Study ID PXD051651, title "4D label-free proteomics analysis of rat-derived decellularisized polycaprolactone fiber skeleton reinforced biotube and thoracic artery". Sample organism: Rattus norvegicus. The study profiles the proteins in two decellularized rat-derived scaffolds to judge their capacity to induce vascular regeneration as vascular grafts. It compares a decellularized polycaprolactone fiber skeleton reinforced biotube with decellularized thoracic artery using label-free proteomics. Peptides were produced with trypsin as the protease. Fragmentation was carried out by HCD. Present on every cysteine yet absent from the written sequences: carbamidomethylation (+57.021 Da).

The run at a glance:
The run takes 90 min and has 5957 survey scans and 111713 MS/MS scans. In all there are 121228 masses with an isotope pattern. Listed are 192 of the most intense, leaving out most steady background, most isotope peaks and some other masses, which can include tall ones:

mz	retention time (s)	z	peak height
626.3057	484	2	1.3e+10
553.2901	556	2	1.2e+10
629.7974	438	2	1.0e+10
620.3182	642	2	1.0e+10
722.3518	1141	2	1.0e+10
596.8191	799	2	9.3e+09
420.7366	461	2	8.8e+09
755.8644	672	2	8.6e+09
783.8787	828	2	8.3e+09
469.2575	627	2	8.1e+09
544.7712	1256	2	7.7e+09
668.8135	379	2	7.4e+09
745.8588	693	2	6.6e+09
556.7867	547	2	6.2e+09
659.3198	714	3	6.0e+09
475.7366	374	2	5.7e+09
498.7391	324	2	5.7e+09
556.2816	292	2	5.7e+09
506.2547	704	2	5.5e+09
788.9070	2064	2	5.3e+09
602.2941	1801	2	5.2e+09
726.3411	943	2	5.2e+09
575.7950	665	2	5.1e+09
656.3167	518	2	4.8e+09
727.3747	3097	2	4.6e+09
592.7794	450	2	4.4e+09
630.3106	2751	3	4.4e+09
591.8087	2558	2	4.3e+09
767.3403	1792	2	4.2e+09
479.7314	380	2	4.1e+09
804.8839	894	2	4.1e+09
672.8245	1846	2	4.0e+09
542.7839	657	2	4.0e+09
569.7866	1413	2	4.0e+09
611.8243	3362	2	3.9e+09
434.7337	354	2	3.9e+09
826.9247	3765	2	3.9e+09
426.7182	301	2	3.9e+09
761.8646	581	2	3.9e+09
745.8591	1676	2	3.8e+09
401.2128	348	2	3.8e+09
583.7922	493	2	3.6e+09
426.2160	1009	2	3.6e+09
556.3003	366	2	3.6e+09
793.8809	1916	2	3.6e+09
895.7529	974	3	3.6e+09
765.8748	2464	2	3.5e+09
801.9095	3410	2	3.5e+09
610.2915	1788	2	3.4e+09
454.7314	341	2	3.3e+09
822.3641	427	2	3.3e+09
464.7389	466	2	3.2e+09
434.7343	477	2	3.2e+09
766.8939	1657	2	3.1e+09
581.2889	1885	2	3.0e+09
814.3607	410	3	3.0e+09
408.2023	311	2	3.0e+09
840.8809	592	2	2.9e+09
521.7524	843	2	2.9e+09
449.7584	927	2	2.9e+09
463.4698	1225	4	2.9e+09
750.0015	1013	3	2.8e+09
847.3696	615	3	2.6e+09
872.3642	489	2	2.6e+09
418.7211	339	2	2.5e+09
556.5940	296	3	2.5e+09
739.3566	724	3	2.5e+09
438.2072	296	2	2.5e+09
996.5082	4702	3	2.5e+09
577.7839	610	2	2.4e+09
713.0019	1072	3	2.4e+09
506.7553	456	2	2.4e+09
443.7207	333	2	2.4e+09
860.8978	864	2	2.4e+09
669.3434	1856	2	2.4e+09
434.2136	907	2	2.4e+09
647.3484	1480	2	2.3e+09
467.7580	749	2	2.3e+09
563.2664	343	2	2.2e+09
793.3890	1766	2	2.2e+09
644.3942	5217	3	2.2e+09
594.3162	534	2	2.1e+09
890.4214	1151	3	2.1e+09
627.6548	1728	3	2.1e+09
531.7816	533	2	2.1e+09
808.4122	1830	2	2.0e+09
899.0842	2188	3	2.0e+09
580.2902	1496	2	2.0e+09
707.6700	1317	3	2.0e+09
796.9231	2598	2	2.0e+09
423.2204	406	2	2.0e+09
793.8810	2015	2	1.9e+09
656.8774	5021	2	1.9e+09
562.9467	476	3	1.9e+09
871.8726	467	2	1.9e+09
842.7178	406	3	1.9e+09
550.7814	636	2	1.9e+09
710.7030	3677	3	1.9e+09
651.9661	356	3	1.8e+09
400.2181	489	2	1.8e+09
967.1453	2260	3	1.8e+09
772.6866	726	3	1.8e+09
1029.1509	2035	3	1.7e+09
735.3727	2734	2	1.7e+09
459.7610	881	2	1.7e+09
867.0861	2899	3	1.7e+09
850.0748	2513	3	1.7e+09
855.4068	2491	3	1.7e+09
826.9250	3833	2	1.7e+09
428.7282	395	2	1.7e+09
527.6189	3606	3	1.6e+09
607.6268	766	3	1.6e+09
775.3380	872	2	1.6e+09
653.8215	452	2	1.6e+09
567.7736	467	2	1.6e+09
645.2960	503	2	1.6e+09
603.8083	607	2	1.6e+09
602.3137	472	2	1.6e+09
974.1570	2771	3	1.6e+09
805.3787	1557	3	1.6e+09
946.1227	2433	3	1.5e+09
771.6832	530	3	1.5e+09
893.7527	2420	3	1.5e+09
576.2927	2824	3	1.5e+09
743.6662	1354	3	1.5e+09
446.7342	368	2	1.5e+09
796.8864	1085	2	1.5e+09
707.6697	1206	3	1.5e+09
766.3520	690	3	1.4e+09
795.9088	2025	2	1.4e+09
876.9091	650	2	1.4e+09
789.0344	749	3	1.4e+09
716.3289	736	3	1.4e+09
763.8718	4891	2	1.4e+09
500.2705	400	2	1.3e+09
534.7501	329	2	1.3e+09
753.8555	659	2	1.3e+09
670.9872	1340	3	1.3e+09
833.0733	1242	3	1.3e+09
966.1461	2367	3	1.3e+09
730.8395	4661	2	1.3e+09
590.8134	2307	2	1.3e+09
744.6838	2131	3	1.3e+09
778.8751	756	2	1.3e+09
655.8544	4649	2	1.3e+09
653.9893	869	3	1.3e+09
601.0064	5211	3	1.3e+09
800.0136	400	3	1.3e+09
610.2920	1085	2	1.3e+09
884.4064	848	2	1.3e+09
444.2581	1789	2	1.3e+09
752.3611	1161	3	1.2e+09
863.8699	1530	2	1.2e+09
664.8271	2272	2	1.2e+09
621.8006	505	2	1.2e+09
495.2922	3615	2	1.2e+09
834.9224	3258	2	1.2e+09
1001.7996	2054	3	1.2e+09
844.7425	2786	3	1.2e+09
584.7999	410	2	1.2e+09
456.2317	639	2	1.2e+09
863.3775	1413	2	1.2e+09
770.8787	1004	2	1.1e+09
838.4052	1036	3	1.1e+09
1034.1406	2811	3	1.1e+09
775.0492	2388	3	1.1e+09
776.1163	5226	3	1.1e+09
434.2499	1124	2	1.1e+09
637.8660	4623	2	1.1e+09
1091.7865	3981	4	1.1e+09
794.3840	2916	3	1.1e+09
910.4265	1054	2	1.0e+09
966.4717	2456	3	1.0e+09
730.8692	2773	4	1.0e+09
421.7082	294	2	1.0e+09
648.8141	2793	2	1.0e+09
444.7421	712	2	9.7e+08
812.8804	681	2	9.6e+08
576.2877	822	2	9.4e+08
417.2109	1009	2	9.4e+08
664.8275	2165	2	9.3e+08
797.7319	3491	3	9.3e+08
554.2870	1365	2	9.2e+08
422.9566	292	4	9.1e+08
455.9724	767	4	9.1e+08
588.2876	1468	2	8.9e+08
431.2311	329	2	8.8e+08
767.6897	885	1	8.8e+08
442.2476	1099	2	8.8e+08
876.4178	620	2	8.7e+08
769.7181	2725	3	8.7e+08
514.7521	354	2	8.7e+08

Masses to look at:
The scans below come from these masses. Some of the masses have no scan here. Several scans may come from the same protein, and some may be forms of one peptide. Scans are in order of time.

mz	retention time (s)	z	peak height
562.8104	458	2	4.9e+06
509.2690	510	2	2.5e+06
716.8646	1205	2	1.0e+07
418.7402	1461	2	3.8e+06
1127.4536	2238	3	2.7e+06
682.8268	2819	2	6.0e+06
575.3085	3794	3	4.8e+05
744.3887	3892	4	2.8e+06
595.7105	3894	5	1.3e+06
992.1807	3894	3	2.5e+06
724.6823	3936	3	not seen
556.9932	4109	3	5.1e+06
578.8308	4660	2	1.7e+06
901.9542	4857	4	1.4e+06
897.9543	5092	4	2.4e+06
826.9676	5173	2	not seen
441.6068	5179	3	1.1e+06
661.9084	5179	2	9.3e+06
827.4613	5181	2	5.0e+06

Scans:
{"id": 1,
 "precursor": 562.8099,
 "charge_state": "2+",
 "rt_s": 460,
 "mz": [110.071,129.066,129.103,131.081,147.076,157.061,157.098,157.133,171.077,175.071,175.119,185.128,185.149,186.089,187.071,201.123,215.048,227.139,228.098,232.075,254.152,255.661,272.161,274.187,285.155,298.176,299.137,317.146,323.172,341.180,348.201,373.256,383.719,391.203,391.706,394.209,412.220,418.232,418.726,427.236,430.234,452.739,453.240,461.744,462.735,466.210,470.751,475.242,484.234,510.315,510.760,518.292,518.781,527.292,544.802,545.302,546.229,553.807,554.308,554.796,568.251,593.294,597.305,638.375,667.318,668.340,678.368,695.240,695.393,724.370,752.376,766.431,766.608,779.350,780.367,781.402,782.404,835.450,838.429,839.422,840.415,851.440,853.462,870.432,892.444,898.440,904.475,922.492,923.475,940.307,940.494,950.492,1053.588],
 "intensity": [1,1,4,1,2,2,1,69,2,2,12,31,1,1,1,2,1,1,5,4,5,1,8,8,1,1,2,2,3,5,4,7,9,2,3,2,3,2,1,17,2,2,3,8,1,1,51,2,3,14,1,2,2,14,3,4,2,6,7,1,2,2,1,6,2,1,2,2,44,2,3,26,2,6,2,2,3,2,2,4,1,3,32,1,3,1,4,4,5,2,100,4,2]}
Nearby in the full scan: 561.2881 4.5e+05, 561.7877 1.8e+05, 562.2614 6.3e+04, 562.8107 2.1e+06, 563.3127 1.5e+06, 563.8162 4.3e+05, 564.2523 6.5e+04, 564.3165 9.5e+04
Proposed sequence: ALSSAGQHVVR
Match confidence: high, 99%
Alternatives: none
Source protein: Basement membrane-specific heparan sulfate proteoglycan core protein (Hspg2, A0A8I6ASH2)
What each peak is:
imm H: 110.071
internal AG: 129.066
internal SS-CO: 147.076
internal SS-H2O: 157.061
a2+: 157.133
internal SS: 175.071
y1+: 175.119
b2+: 185.128
internal GQ: 186.089
internal LS: 201.123
b3-H2O+: 254.152
b3+: 272.161
y2+: 274.187
b4-H2O+: 341.180
y6++: 348.201
y3+: 373.256
y7++: 383.719
b5-H2O+: 412.220
y8-H2O++: 418.232
y8-NH3++: 418.726
y8++: 427.236
b5+: 430.234
y9-H2O++: 461.744
y9++: 470.751
y4+: 510.315
y10-H2O++: 518.292
y10-NH3++: 518.781
y10++: 527.292
p-H2O++: 553.807
p-H2O++ 13C: 554.308
y5+: 638.375
y6-NH3+: 678.368
y6+: 695.393
y7+: 766.431
y8-H2O+: 835.450
b9+: 851.440
y8+: 853.462
y9-H2O+: 922.492
y9-NH3+: 923.475
y9+: 940.494
y10+: 1053.588

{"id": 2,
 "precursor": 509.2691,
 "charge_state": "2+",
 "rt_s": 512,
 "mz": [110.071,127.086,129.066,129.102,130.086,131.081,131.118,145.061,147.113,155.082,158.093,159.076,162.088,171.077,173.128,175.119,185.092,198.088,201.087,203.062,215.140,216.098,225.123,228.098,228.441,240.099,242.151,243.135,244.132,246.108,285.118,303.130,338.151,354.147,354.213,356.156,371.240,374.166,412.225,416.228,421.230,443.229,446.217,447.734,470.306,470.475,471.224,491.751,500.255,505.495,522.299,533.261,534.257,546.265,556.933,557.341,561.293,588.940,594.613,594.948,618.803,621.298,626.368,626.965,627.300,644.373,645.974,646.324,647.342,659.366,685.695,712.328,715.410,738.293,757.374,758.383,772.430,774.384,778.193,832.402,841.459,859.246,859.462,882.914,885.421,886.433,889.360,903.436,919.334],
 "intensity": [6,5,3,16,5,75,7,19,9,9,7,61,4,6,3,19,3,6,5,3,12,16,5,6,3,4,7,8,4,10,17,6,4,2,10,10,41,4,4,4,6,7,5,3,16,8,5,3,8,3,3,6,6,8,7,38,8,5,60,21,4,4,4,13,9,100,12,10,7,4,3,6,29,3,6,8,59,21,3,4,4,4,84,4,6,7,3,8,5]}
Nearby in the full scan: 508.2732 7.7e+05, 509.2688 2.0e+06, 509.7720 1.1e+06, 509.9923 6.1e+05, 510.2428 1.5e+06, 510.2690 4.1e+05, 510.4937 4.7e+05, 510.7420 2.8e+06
Proposed sequence: SASGASSVPVR
Match confidence: high, 99%
Alternatives: none
Source protein: Basement membrane-specific heparan sulfate proteoglycan core protein (Hspg2, A0A8I6ASH2)
What each peak is:
internal GA: 129.066
a2+: 131.081
internal SG: 145.061
y1-NH3+: 158.093
b2+: 159.076
y1+: 175.119
internal ASG-H2O: 198.088
internal ASG: 216.098
b3-H2O+: 228.098
b3+: 246.108
b4-H2O+: 285.118
b4+: 303.130
y3-NH3+: 354.213
b5-H2O+: 356.156
y3+: 371.240
b5+: 374.166
y9-H2O++: 421.230
y4+: 470.306
y5+: 557.341
y6+: 644.373
y7+: 715.410
y8+: 772.430
y9-H2O+: 841.459
y9+: 859.462

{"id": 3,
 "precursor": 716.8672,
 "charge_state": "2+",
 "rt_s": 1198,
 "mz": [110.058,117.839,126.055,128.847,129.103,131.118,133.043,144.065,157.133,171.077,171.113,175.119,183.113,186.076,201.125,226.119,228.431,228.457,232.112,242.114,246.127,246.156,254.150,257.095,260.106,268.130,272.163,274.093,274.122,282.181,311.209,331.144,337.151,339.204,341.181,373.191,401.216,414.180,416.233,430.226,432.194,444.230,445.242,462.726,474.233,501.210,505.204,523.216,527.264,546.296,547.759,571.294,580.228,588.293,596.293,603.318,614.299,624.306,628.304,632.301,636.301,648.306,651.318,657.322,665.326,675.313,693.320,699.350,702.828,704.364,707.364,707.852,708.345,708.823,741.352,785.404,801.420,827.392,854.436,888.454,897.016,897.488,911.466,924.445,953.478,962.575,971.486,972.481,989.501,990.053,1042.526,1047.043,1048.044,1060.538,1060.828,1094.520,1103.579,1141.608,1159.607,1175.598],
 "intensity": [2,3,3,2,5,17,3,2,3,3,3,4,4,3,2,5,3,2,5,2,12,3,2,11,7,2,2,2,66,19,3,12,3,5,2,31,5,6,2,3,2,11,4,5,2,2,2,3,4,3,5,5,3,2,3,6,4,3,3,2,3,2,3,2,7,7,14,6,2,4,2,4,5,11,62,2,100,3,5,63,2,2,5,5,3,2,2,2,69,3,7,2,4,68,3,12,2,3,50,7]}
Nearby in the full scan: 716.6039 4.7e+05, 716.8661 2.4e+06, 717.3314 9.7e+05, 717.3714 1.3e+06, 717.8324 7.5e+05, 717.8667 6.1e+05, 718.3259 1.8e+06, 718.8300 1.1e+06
Proposed sequence: LCVATSPTGTAQAR
Match confidence: high, 99%
Alternatives: none
Source protein: Basement membrane-specific heparan sulfate proteoglycan core protein (Hspg2, A0A8I6ASH2)
What each peak is:
imm C(cam): 133.043
internal VA: 171.113
y1+: 175.119
internal CV-CO: 232.112
a2+: 246.127
y2+: 246.156
internal VAT-H2O: 254.150
internal CV: 260.106
internal VAT: 272.163
b2+: 274.122
internal CVA: 331.144
b3+: 373.191
y8++: 401.216
a4+: 416.233
internal CVAT: 432.194
b4+: 444.230
b5-H2O+: 527.264
y5+: 546.296
y6+: 603.318
b6-H2O+: 614.299
y13-H2O++: 651.318
y7+: 704.364
p-H2O++: 707.852
p-NH3++: 708.345
y8+: 801.420
y9+: 888.454
y10-H2O+: 971.486
y10-NH3+: 972.481
y10+: 989.501
y11-H2O+: 1042.526
y11+: 1060.538
y12+: 1159.607

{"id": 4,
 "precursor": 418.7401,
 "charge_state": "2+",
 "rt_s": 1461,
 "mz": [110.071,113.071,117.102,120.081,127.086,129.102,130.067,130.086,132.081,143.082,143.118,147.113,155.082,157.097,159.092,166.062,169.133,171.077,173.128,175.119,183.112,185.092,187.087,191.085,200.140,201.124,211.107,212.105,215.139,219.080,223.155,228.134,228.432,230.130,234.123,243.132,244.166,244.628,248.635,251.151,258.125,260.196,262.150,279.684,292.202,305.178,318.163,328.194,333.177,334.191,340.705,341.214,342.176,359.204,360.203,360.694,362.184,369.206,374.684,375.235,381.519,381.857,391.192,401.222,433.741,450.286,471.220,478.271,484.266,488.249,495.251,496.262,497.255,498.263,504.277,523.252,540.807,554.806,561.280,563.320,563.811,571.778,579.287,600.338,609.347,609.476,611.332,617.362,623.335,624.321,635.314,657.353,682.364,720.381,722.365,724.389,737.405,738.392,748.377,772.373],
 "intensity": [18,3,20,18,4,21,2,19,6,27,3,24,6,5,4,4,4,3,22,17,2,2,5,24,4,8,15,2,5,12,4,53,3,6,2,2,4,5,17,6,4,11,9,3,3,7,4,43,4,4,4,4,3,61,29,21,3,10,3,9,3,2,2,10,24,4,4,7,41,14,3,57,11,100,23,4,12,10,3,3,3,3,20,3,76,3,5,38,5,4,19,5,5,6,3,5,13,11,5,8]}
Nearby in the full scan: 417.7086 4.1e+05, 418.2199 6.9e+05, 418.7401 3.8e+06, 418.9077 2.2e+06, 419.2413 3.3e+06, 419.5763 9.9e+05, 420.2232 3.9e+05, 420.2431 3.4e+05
Proposed sequence: VQIHPSR
Match confidence: high, 99%
Alternatives: none
Source protein: Basement membrane-specific heparan sulfate proteoglycan core protein (Hspg2, A0A8I6ASH2)
What each peak is:
imm H: 110.071
y1+: 175.119
a2+: 200.140
b2-NH3+: 211.107
b2+: 228.134
y4++: 248.635
y2+: 262.150
y5++: 305.178
y3-NH3+: 342.176
y3+: 359.204
y6-H2O++: 360.203
y6-NH3++: 360.694
y6++: 369.206
y4+: 496.262
y5+: 609.347
y6-NH3+: 720.381
y6+: 737.405

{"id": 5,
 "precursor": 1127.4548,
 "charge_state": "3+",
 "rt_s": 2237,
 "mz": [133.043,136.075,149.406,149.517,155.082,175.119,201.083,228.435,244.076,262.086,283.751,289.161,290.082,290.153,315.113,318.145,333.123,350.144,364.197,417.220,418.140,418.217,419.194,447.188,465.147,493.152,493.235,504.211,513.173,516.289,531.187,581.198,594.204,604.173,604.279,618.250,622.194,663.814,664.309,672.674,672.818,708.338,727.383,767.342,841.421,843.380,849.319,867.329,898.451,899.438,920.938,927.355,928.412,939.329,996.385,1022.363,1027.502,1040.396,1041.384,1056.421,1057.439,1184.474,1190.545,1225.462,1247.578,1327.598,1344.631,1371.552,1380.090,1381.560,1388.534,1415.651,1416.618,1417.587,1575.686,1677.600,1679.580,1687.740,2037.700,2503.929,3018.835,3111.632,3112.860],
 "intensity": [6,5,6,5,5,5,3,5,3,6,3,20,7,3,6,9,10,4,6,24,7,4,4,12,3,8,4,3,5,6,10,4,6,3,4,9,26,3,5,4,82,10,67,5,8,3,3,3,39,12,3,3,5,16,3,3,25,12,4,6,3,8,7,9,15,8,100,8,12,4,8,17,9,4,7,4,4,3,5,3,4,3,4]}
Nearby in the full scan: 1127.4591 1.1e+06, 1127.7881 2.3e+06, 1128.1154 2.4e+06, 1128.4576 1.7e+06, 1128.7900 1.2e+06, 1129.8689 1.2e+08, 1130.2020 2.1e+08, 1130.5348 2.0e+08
Proposed sequence: CTACEPGYTGQYCEQCAPGYEGNPNVQGGR
Match confidence: high, 99%
Alternatives: none
Source protein: Basement membrane-specific heparan sulfate proteoglycan core protein (Hspg2, A0A8I6ASH2)
What each peak is:
a1+: 133.043
imm Y: 136.075
internal PG: 155.082
y1+: 175.119
b2-H2O+: 244.076
b2+: 262.086
y3+: 289.161
internal CE: 290.082
b3-H2O+: 315.113
internal PGY: 318.145
b3+: 333.123
y7++: 364.197
y4+: 417.220
internal CEQ: 418.140
internal PGYT: 419.194
internal EPGY: 447.188
b4+: 493.152
internal PGYEG: 504.211
y5+: 516.289
a5+: 594.204
internal PGYEGN: 618.250
b5+: 622.194
y13-H2O++: 663.814
y13-NH3++: 664.309
y13++: 672.818
y14++: 708.338
y7+: 727.383
y8+: 841.421
y16-H2O++: 843.380
y9+: 898.451
b8+: 939.329
b9-H2O+: 1022.363
y10+: 1027.502
b9+: 1040.396
y11+: 1190.545
b11+: 1225.462
y12+: 1247.578
y13-NH3+: 1327.598
y13+: 1344.631
y25-NH3++: 1371.552
y25++: 1380.090
b12+: 1388.534
y14+: 1415.651
y15+: 1575.686
b14+: 1677.600

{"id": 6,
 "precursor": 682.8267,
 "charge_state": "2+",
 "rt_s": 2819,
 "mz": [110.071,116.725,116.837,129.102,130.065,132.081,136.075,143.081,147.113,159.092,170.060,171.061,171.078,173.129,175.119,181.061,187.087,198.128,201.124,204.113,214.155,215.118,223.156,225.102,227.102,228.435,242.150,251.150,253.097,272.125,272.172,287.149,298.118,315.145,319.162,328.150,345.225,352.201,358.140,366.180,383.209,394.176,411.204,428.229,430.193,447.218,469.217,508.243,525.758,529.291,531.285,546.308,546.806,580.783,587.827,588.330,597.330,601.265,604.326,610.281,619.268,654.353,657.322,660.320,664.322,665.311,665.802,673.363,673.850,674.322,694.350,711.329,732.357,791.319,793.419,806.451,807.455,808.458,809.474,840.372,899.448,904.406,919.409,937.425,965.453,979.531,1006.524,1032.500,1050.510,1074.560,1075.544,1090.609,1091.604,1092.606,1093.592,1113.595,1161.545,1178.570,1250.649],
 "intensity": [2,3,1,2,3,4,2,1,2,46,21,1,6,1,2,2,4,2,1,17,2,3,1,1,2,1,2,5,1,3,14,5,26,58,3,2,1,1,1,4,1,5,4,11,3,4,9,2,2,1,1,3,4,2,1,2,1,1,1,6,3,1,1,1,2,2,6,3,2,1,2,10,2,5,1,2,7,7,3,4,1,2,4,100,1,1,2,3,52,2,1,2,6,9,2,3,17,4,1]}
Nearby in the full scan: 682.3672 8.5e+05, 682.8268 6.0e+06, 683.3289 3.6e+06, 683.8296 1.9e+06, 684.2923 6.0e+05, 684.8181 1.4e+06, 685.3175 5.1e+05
Proposed sequence: WQLPETYQGDK
Match confidence: high, 99%
Alternatives: none
Source protein: Basement membrane-specific heparan sulfate proteoglycan core protein (Hspg2, A0A8I6ASH2)
What each peak is:
y1-H2O+: 129.102
imm Y: 136.075
y1+: 147.113
imm W: 159.092
internal QL-CO: 214.155
internal PE: 227.102
internal QL: 242.150
a2+: 287.149
b2-NH3+: 298.118
b2+: 315.145
y3+: 319.162
internal PET: 328.150
b3-NH3+: 411.204
b3+: 428.229
y4-NH3+: 430.193
y4+: 447.218
y8++: 469.217
y9++: 525.758
y10-H2O++: 580.783
y5+: 610.281
internal PETYQ: 619.268
y6+: 711.329
y7+: 840.372
y8-H2O+: 919.409
y8+: 937.425
y9-H2O+: 1032.500
y9+: 1050.510
y10-NH3+: 1161.545
y10+: 1178.570

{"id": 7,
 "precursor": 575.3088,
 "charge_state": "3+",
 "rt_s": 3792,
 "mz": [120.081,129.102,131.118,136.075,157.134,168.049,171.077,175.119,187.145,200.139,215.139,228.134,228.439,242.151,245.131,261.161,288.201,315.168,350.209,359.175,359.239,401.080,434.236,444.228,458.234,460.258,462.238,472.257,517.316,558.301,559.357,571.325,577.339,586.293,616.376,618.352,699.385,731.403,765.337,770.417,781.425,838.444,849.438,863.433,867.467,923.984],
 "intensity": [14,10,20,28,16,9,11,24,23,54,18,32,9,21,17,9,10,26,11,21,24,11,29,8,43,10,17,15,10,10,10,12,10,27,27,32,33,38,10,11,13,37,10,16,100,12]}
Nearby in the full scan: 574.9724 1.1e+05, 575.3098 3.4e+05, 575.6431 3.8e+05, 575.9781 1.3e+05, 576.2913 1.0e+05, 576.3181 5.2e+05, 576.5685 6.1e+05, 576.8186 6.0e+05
Proposed sequence: NIMLVASQPALQGPER
Match confidence: high, 99%
Alternatives: none
Source protein: Basement membrane-specific heparan sulfate proteoglycan core protein (Hspg2, A0A8I6ASH2)
What each peak is:
y1+: 175.119
a2+: 200.139
b2+: 228.134
internal LQ: 242.151
internal IM: 245.131
b3+: 359.175
y8++: 434.236
y4+: 458.234
b4+: 472.257
b5+: 571.325
y5+: 586.293
y6+: 699.385
y7+: 770.417
y8+: 867.467

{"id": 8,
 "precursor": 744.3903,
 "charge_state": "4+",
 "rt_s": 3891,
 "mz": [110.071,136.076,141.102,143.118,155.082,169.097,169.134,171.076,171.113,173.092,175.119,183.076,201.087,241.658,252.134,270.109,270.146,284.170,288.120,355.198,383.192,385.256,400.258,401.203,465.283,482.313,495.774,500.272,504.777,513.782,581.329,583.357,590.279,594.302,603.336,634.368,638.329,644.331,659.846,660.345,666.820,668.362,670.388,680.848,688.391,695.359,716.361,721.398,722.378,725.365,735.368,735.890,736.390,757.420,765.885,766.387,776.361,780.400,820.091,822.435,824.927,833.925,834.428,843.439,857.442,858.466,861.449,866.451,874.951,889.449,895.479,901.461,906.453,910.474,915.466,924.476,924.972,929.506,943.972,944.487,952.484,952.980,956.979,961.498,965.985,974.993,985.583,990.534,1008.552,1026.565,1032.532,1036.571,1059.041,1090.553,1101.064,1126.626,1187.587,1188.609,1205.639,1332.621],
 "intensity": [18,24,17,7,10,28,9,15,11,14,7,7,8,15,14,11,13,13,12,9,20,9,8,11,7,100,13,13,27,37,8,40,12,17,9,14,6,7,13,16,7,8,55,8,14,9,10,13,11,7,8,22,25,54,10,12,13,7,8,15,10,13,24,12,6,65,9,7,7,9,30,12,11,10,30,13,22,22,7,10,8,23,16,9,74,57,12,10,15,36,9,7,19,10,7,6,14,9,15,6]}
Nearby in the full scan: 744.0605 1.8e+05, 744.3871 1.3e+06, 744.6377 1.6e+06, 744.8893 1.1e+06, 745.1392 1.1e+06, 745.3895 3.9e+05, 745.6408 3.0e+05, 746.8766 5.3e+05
Proposed sequence: EASIVVSVLHSPHSGPSYTPATSSTPPIR
Match confidence: high, 99%
Alternatives: none
Source protein: Basement membrane-specific heparan sulfate proteoglycan core protein (Hspg2, A0A8I6ASH2)
What each peak is:
imm H: 110.071
imm Y: 136.076
internal PA-CO: 141.102
internal GP: 155.082
internal PA: 169.097
a2+: 173.092
y1+: 175.119
b2-H2O+: 183.076
b2+: 201.087
y4++: 241.658
internal TPA-H2O: 252.134
b3-H2O+: 270.109
internal TPA: 270.146
b3+: 288.120
b4-H2O+: 383.192
y3+: 385.256
b4+: 401.203
y4-NH3+: 465.283
y4+: 482.313
b5+: 500.272
y10-H2O++: 504.777
y10++: 513.782
b6-H2O+: 581.329
y5+: 583.357
b7-H2O+: 668.362
y6+: 670.388
y13-NH3++: 680.848
b14++: 722.378
y7+: 757.420
y15++: 766.387
b17-H2O++: 833.925
b17-H2O++ 13C: 834.428
y8+: 858.466
b18-H2O++: 915.466
b18++: 924.476
b18++ 13C: 924.972
y9+: 929.506
b19-H2O++: 965.985
b19++: 974.993
y10-H2O+: 1008.552
y10+: 1026.565
b21++: 1059.041
b24-H2O++: 1187.587
y23++: 1188.609

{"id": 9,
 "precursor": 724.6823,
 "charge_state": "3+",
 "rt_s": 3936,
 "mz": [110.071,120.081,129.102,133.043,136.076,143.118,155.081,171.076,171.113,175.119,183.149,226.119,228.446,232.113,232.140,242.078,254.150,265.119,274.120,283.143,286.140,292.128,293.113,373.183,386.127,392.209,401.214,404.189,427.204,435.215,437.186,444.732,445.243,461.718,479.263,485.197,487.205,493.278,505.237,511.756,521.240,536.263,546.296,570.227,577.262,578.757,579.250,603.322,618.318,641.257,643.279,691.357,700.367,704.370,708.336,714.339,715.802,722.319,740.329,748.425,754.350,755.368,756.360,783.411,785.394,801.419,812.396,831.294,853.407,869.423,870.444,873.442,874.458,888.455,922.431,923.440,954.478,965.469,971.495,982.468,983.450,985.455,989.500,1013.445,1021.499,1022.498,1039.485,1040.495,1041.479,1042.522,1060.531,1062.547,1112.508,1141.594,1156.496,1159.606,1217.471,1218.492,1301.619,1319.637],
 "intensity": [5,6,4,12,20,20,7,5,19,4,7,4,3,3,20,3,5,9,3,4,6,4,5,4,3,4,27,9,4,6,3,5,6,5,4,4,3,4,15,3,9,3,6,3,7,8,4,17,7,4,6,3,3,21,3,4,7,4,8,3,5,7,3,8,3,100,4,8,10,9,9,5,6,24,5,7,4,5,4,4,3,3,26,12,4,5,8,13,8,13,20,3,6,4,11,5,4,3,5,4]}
Compared with scan 3, this peptide measures about 739.31 Da heavier. The peaks in common include that scan's y6+, y7+, y8+, y8++, y9+, y10+, y11+ and y12+. Shifted by that mass: that scan's b2+ to 1013.445 (b9+ here), b3+ to 1112.508 (b10+ here).
Proposed sequence: VADSGFYLCVATSPTGTAQAR
Match confidence: high, 99%
Alternatives: none
Source protein: Basement membrane-specific heparan sulfate proteoglycan core protein (Hspg2, A0A8I6ASH2)
What each peak is:
imm F: 120.081
imm C(cam): 133.043
imm Y: 136.076
a2+: 143.118
b2+: 171.113
y1+: 175.119
internal LC: 274.120
b3+: 286.140
internal SGF: 292.128
y8-H2O++: 392.209
y8++: 401.214
internal YLC: 437.186
y9++: 444.732
y5+: 546.296
b6+: 577.262
y6+: 603.322
y7+: 704.370
b7-H2O+: 722.319
b7+: 740.329
y8-H2O+: 783.411
y8+: 801.419
b8+: 853.407
y9-H2O+: 870.444
y9+: 888.455
y10-H2O+: 971.495
y10+: 989.500
b9+: 1013.445
y11-H2O+: 1042.522
y11+: 1060.531
b10+: 1112.508
y12-H2O+: 1141.594
y12+: 1159.606
y13-H2O+: 1301.619
y13+: 1319.637

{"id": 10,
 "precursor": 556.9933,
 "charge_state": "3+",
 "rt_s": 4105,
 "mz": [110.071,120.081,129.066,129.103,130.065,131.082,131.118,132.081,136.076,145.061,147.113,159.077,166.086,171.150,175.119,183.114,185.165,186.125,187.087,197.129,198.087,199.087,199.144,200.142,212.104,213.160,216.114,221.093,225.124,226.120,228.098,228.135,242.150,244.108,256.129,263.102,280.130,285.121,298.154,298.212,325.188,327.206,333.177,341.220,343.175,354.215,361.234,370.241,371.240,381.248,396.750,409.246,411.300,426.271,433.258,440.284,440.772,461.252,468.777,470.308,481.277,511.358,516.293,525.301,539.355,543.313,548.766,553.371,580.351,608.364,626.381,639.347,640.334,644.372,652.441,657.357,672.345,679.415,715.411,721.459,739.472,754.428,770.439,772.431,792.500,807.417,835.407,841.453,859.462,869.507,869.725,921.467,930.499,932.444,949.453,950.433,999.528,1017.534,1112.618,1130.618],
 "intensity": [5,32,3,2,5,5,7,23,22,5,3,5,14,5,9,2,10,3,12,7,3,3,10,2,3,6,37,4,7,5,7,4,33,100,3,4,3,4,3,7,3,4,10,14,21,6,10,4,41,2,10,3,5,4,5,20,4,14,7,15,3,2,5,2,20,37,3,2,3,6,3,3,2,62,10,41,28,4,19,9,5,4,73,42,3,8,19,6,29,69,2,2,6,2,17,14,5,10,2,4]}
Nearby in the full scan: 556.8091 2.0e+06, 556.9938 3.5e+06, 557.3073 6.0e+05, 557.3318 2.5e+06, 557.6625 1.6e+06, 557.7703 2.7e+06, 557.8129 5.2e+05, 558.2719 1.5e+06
Relative to scan 2, this peptide measures about 651.43 Da heavier. The peaks in common include that scan's y1+, y3+, y4+, y6+, y7+, y8+ and y9+.
Proposed sequence: IQVVVLSASGASSVPVR
Match confidence: high, 99%
Alternatives: none
Source protein: Basement membrane-specific heparan sulfate proteoglycan core protein (Hspg2, A0A8I6ASH2)
What each peak is:
y1+: 175.119
y3++: 186.125
b2-NH3+: 225.124
b2+: 242.150
internal VVV: 298.212
b3+: 341.220
y3-NH3+: 354.215
y3+: 371.240
internal VVVL: 411.300
internal QVVV: 426.271
b4+: 440.284
y4+: 470.308
a5+: 511.358
b5+: 539.355
y6+: 644.372
b6+: 652.441
y7+: 715.411
b7-H2O+: 721.459
b7+: 739.472
y8-H2O+: 754.428
y8+: 772.431
b8-H2O+: 792.500
y9-H2O+: 841.453
y9+: 859.462
y10+: 930.499
y11-H2O+: 999.528
y11+: 1017.534
y12+: 1130.618

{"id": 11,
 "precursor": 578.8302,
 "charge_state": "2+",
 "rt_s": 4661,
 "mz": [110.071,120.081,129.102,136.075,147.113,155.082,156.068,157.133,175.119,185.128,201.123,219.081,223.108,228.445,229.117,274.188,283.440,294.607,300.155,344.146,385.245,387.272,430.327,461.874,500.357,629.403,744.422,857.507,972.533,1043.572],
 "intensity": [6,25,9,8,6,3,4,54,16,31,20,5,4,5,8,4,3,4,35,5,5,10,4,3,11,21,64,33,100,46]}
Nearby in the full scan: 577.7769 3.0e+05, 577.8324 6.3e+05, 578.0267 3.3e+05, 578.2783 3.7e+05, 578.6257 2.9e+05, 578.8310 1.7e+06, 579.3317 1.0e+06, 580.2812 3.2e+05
Proposed sequence: LADLDELLVR
Match confidence: high, 99%
Alternatives: none
Source protein: Basement membrane-specific heparan sulfate proteoglycan core protein (Hspg2, A0A8I6ASH2)
What each peak is:
a2+: 157.133
y1+: 175.119
b2+: 185.128
internal DL-CO: 201.123
internal DL: 229.117
y2+: 274.188
b3+: 300.155
internal DLD: 344.146
y3+: 387.272
y4+: 500.357
y5+: 629.403
y6+: 744.422
y7+: 857.507
y8+: 972.533
y9+: 1043.572

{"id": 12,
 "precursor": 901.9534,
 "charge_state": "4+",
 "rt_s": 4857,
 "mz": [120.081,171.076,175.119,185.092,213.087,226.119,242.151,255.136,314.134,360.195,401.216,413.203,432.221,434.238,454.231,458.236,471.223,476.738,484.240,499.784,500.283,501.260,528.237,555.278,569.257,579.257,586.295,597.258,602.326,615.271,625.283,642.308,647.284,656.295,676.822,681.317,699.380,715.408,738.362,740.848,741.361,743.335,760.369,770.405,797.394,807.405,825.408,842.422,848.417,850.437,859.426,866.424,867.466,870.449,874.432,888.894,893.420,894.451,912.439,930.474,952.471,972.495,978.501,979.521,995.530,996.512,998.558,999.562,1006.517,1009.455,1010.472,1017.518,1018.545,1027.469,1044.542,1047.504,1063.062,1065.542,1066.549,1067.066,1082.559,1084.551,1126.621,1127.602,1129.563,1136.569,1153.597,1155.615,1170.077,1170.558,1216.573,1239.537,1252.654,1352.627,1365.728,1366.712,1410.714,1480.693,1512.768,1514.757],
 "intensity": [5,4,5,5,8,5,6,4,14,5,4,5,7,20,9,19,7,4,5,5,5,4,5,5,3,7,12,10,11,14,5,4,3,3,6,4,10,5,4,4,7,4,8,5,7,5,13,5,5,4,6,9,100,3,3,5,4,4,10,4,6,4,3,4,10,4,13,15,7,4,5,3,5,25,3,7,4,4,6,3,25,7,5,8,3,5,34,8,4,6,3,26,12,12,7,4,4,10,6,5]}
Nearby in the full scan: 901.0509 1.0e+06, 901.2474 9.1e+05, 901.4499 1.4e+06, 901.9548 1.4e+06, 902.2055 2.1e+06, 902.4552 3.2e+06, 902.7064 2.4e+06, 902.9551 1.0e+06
Against scan 7, this peptide measures about 1880.88 Da heavier. Recurring here: that scan's y1+, y4+, y5+, y6+, y7+, y8+ and y8++.
Proposed sequence: TSGPQGSPLSDPDIQITGNNIM(+15.99)LVASQPALQGPER
Match confidence: high, 99%
Alternatives: none
Source protein: Basement membrane-specific heparan sulfate proteoglycan core protein (Hspg2, A0A8I6ASH2)
What each peak is:
b2-H2O+: 171.076
y1+: 175.119
internal SP: 185.092
internal DP: 213.087
internal PQ: 226.119
internal IQ: 242.151
internal M(+15.99)LV: 360.195
y3+: 401.216
internal PLSD: 413.203
y8++: 434.238
internal PDIQ: 454.231
y4+: 458.236
b5+: 471.223
b6+: 528.237
y5-NH3+: 569.257
y5+: 586.295
b7-H2O+: 597.258
b7+: 615.271
internal PLSDPD: 625.283
y6+: 699.380
y7+: 770.405
b9-H2O+: 807.405
b9+: 825.408
y8-NH3+: 850.437
y8+: 867.466
y16++: 870.449
b10+: 912.439
y9-NH3+: 978.501
y9+: 995.530
y19++: 1006.517
b11-H2O+: 1009.455
b11+: 1027.469
y20++: 1063.062
y10-NH3+: 1065.542
y10+: 1082.559
y11-NH3+: 1136.569
y11+: 1153.597
b13+: 1239.537
y12+: 1252.654
b14+: 1352.627
y13+: 1365.728
b15+: 1480.693
y14+: 1512.768

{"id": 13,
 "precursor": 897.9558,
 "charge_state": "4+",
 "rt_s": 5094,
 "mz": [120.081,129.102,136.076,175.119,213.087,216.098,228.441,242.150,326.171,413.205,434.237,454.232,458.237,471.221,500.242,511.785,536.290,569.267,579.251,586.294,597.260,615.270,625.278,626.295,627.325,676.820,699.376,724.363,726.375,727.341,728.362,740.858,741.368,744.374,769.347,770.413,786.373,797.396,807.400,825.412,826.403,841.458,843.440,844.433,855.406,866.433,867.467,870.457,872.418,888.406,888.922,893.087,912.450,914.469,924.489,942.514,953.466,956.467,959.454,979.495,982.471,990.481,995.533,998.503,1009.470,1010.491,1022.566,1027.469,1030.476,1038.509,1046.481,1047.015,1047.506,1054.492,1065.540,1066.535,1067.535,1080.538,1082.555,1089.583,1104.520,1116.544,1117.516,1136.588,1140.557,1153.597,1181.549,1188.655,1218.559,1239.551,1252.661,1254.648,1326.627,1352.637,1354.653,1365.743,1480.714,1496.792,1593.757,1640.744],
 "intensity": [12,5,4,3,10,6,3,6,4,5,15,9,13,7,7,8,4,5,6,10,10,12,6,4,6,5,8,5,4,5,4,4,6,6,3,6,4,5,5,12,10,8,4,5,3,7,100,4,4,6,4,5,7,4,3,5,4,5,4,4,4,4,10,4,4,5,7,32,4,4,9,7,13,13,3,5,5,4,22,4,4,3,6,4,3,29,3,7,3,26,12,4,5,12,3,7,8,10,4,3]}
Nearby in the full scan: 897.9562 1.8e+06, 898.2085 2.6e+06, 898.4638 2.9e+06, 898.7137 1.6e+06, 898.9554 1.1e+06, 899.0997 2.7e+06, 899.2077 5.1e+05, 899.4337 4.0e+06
Relative to scan 12, the neutral mass is about 15.99 Da lighter. The peaks in common include that scan's y7+, y8+, y8++, y9+, y10+, y11+, y12+ and y13+. Moved by the same mass, divided by the ion's charge: scan 12's y14+ to 1496.792, y19++ to 998.503.
Proposed sequence: TSGPQGSPLSDPDIQITGNNIMLVASQPALQGPER
Match confidence: high, 99%
Alternatives: none
Source protein: Basement membrane-specific heparan sulfate proteoglycan core protein (Hspg2, A0A8I6ASH2)
What each peak is:
y1+: 175.119
internal DP: 213.087
internal SQ: 216.098
internal IQ: 242.150
internal PDI: 326.171
internal PLSD: 413.205
y8++: 434.237
internal PDIQ: 454.232
y4+: 458.237
b5+: 471.221
y5-NH3+: 569.267
y5+: 586.294
b7-H2O+: 597.260
b7+: 615.270
y6+: 699.376
y7+: 770.413
b9-H2O+: 807.400
b9+: 825.412
y8+: 867.467
b10+: 912.450
y9+: 995.533
y19++: 998.503
b11-H2O+: 1009.470
b11+: 1027.469
y10-NH3+: 1065.540
y10+: 1082.555
y11-NH3+: 1136.588
y11+: 1153.597
b13+: 1239.551
y12+: 1252.661
b14+: 1352.637
y13+: 1365.743
b15+: 1480.714
y14+: 1496.792
b16+: 1593.757

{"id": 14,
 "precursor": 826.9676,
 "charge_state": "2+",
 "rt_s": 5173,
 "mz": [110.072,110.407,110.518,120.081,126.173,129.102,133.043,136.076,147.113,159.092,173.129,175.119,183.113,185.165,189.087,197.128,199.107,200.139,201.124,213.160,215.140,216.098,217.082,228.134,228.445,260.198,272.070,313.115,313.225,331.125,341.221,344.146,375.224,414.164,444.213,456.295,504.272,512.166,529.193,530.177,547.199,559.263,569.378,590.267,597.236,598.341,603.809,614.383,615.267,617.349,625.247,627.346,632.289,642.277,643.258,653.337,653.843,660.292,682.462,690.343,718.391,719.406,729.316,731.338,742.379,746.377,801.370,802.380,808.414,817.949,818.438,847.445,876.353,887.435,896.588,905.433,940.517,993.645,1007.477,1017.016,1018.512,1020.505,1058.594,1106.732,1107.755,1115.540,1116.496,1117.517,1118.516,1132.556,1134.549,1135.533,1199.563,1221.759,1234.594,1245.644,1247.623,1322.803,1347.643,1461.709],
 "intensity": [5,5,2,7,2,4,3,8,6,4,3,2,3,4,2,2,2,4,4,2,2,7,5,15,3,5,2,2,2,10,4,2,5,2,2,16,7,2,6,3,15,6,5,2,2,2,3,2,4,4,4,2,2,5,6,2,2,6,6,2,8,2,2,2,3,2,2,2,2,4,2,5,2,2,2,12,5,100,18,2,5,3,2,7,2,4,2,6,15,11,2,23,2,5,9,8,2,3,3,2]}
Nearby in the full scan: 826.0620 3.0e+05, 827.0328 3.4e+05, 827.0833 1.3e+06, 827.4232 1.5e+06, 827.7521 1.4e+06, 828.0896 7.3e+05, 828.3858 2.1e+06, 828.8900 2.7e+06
Proposed sequence: SENTDIPTLLIPAIR
Match confidence: high, 99%
Alternatives: none
Source protein: Basement membrane-specific heparan sulfate proteoglycan core protein (Hspg2, A0A8I6ASH2)
What each peak is:
y1+: 175.119
a2+: 189.087
b2+: 217.082
b3-H2O+: 313.115
b3+: 331.125
b4-H2O+: 414.164
y4+: 456.295
b5-H2O+: 529.193
b5-NH3+: 530.177
b5+: 547.199
y5+: 569.378
a6+: 632.289
b6-H2O+: 642.277
b6-NH3+: 643.258
b6+: 660.292
y6+: 682.462
p-H2O++: 817.949
y8+: 896.588
y9+: 993.645
y10+: 1106.732
y11+: 1221.759
y12+: 1322.803
Another precursor seems to contribute: AGVLSQADYLNLVQCETLEDLK, 3+, precursor 827.09. Ions: y1+ 147.113, b3+ 228.134, y2+ 260.198, b4+ 341.221, y3+ 375.224, y5+ 617.349, b7+ 627.346, b8+ 742.379, y7+ 847.445, b9+ 905.433, y8+ 1007.477, y9+ 1135.533, y10+ 1234.594, b12+ 1245.644

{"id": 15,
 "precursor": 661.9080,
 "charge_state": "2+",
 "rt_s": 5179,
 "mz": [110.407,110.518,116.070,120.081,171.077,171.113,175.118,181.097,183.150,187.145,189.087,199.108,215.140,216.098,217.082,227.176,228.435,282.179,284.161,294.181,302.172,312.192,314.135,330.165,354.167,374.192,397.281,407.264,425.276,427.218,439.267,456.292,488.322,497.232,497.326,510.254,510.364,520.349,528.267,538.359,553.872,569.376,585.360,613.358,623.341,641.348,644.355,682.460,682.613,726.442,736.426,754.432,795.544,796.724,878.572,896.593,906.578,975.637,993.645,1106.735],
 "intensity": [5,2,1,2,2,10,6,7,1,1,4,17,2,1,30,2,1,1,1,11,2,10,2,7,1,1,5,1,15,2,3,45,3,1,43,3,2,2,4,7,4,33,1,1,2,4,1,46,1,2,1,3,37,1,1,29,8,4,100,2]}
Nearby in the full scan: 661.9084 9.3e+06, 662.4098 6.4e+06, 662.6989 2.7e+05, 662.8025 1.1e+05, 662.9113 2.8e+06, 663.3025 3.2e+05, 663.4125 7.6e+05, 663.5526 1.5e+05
Against scan 14, this peptide measures about 330.12 Da lighter. The peaks in common include scan 14's y1+, y4+, y5+, y6+, y8+, y9+ and y10+. Moved by the same mass: that scan's b5+ to 217.082 (b2+ here), b6+ to 330.165 (b3+ here).
Proposed sequence: TDIPTLLIPAIR
Match confidence: high, 99%
Alternatives: none
Source protein: Basement membrane-specific heparan sulfate proteoglycan core protein (Hspg2, A0A8I6ASH2)
What each peak is:
internal PT-CO: 171.113
y1+: 175.118
internal PT-H2O: 181.097
internal TL-CO: 187.145
a2+: 189.087
internal PT: 199.108
internal TL: 215.140
b2+: 217.082
internal LL: 227.176
internal IPA: 282.179
internal IPT-H2O: 294.181
a3+: 302.172
internal IPT: 312.192
b3+: 330.165
internal IPTL: 425.276
b4+: 427.218
y4-NH3+: 439.267
y4+: 456.292
y9-H2O++: 488.322
y9++: 497.326
b5-H2O+: 510.254
b5+: 528.267
internal PTLLI: 538.359
y10++: 553.872
y5+: 569.376
a6+: 613.358
b6-H2O+: 623.341
b6+: 641.348
y6+: 682.460
a7+: 726.442
b7-H2O+: 736.426
b7+: 754.432
y7+: 795.544
y8+: 896.593
y9-H2O+: 975.637
y9+: 993.645
y10+: 1106.735

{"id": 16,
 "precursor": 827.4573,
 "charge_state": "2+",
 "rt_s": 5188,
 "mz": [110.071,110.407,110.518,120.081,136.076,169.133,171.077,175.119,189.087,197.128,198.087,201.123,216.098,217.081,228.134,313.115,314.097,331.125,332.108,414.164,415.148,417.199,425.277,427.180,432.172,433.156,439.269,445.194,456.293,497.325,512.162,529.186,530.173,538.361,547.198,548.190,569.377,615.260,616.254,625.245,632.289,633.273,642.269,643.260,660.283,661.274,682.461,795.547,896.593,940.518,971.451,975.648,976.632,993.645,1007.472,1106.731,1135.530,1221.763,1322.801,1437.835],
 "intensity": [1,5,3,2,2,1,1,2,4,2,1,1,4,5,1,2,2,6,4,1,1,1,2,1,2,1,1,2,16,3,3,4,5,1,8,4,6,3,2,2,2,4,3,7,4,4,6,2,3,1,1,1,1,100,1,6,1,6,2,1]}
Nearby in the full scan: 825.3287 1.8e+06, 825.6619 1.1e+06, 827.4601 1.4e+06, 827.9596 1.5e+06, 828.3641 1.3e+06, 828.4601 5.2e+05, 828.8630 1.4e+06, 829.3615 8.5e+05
Proposed sequence: SENTDIPTLLIPAIR isolated at M+1
Match confidence: medium, 70%
Alternatives: SEN(+0.98)TDIPTLLIPAIR (very low, 15%)
Source protein: Basement membrane-specific heparan sulfate proteoglycan core protein (Hspg2, A0A8I6ASH2)
What each peak is (best match):
y1+: 175.119
a2+: 189.087
internal NT-H2O: 198.087
internal NT: 216.098
b2+: 217.081
b3-H2O+: 313.115
b3-NH3+: 314.097
b3+: 331.125
b4-H2O+: 414.164
b4-NH3+: 415.148
internal IPTL: 425.277
b4+: 432.172
y4-NH3+: 439.269
y4+: 456.293
y9++: 497.325
b5-H2O+: 529.186
b5-NH3+: 530.173
internal PTLLI: 538.361
b5+: 547.198
y5+: 569.377
a6+: 632.289
b6-H2O+: 642.269
b6-NH3+: 643.260
b6+: 660.283
y6+: 682.461
y7+: 795.547
y8+: 896.593
y9+: 993.645
y10+: 1106.731
y11+: 1221.763
y12+: 1322.801

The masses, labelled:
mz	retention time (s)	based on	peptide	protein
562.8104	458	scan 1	ALSSAGQHVVR	Hspg2
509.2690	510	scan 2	SASGASSVPVR	Hspg2
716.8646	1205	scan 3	LCVATSPTGTAQAR	Hspg2
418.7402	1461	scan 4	VQIHPSR	Hspg2
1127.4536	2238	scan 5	CTACEPGYTGQYCEQCAPGYEGNPNVQGGR	Hspg2
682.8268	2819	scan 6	WQLPETYQGDK	Hspg2
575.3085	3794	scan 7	NIMLVASQPALQGPER	Hspg2
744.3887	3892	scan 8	EASIVVSVLHSPHSGPSYTPATSSTPPIR	Hspg2
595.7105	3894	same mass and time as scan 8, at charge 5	EASIVVSVLHSPHSGPSYTPATSSTPPIR	Hspg2
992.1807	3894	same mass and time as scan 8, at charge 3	EASIVVSVLHSPHSGPSYTPATSSTPPIR	Hspg2
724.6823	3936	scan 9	VADSGFYLCVATSPTGTAQAR	Hspg2
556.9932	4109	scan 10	IQVVVLSASGASSVPVR	Hspg2
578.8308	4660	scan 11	LADLDELLVR	Hspg2
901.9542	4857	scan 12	TSGPQGSPLSDPDIQITGNNIM(+15.99)LVASQPALQGPER	Hspg2
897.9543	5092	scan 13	TSGPQGSPLSDPDIQITGNNIMLVASQPALQGPER	Hspg2
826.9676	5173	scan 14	SENTDIPTLLIPAIR	Hspg2
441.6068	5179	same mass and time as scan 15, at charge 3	TDIPTLLIPAIR	Hspg2
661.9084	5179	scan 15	TDIPTLLIPAIR	Hspg2
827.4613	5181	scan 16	SENTDIPTLLIPAIR isolated at M+1 (uncertain)	Hspg2

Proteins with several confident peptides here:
- Scans 1, 2, 3, 4, 5, 6, 7, 8, 9, 10, 11, 12, 13, 14, 15 and 16: 14 peptides of Basement membrane-specific heparan sulfate proteoglycan core protein (Hspg2, A0A8I6ASH2). These scans cover residues 1396-1406, 1421-1455, 1484-1493, 1637-1666, 1677-1683, 1933-1943, 2000-2052 and 2125-2153 of its 4387 residues.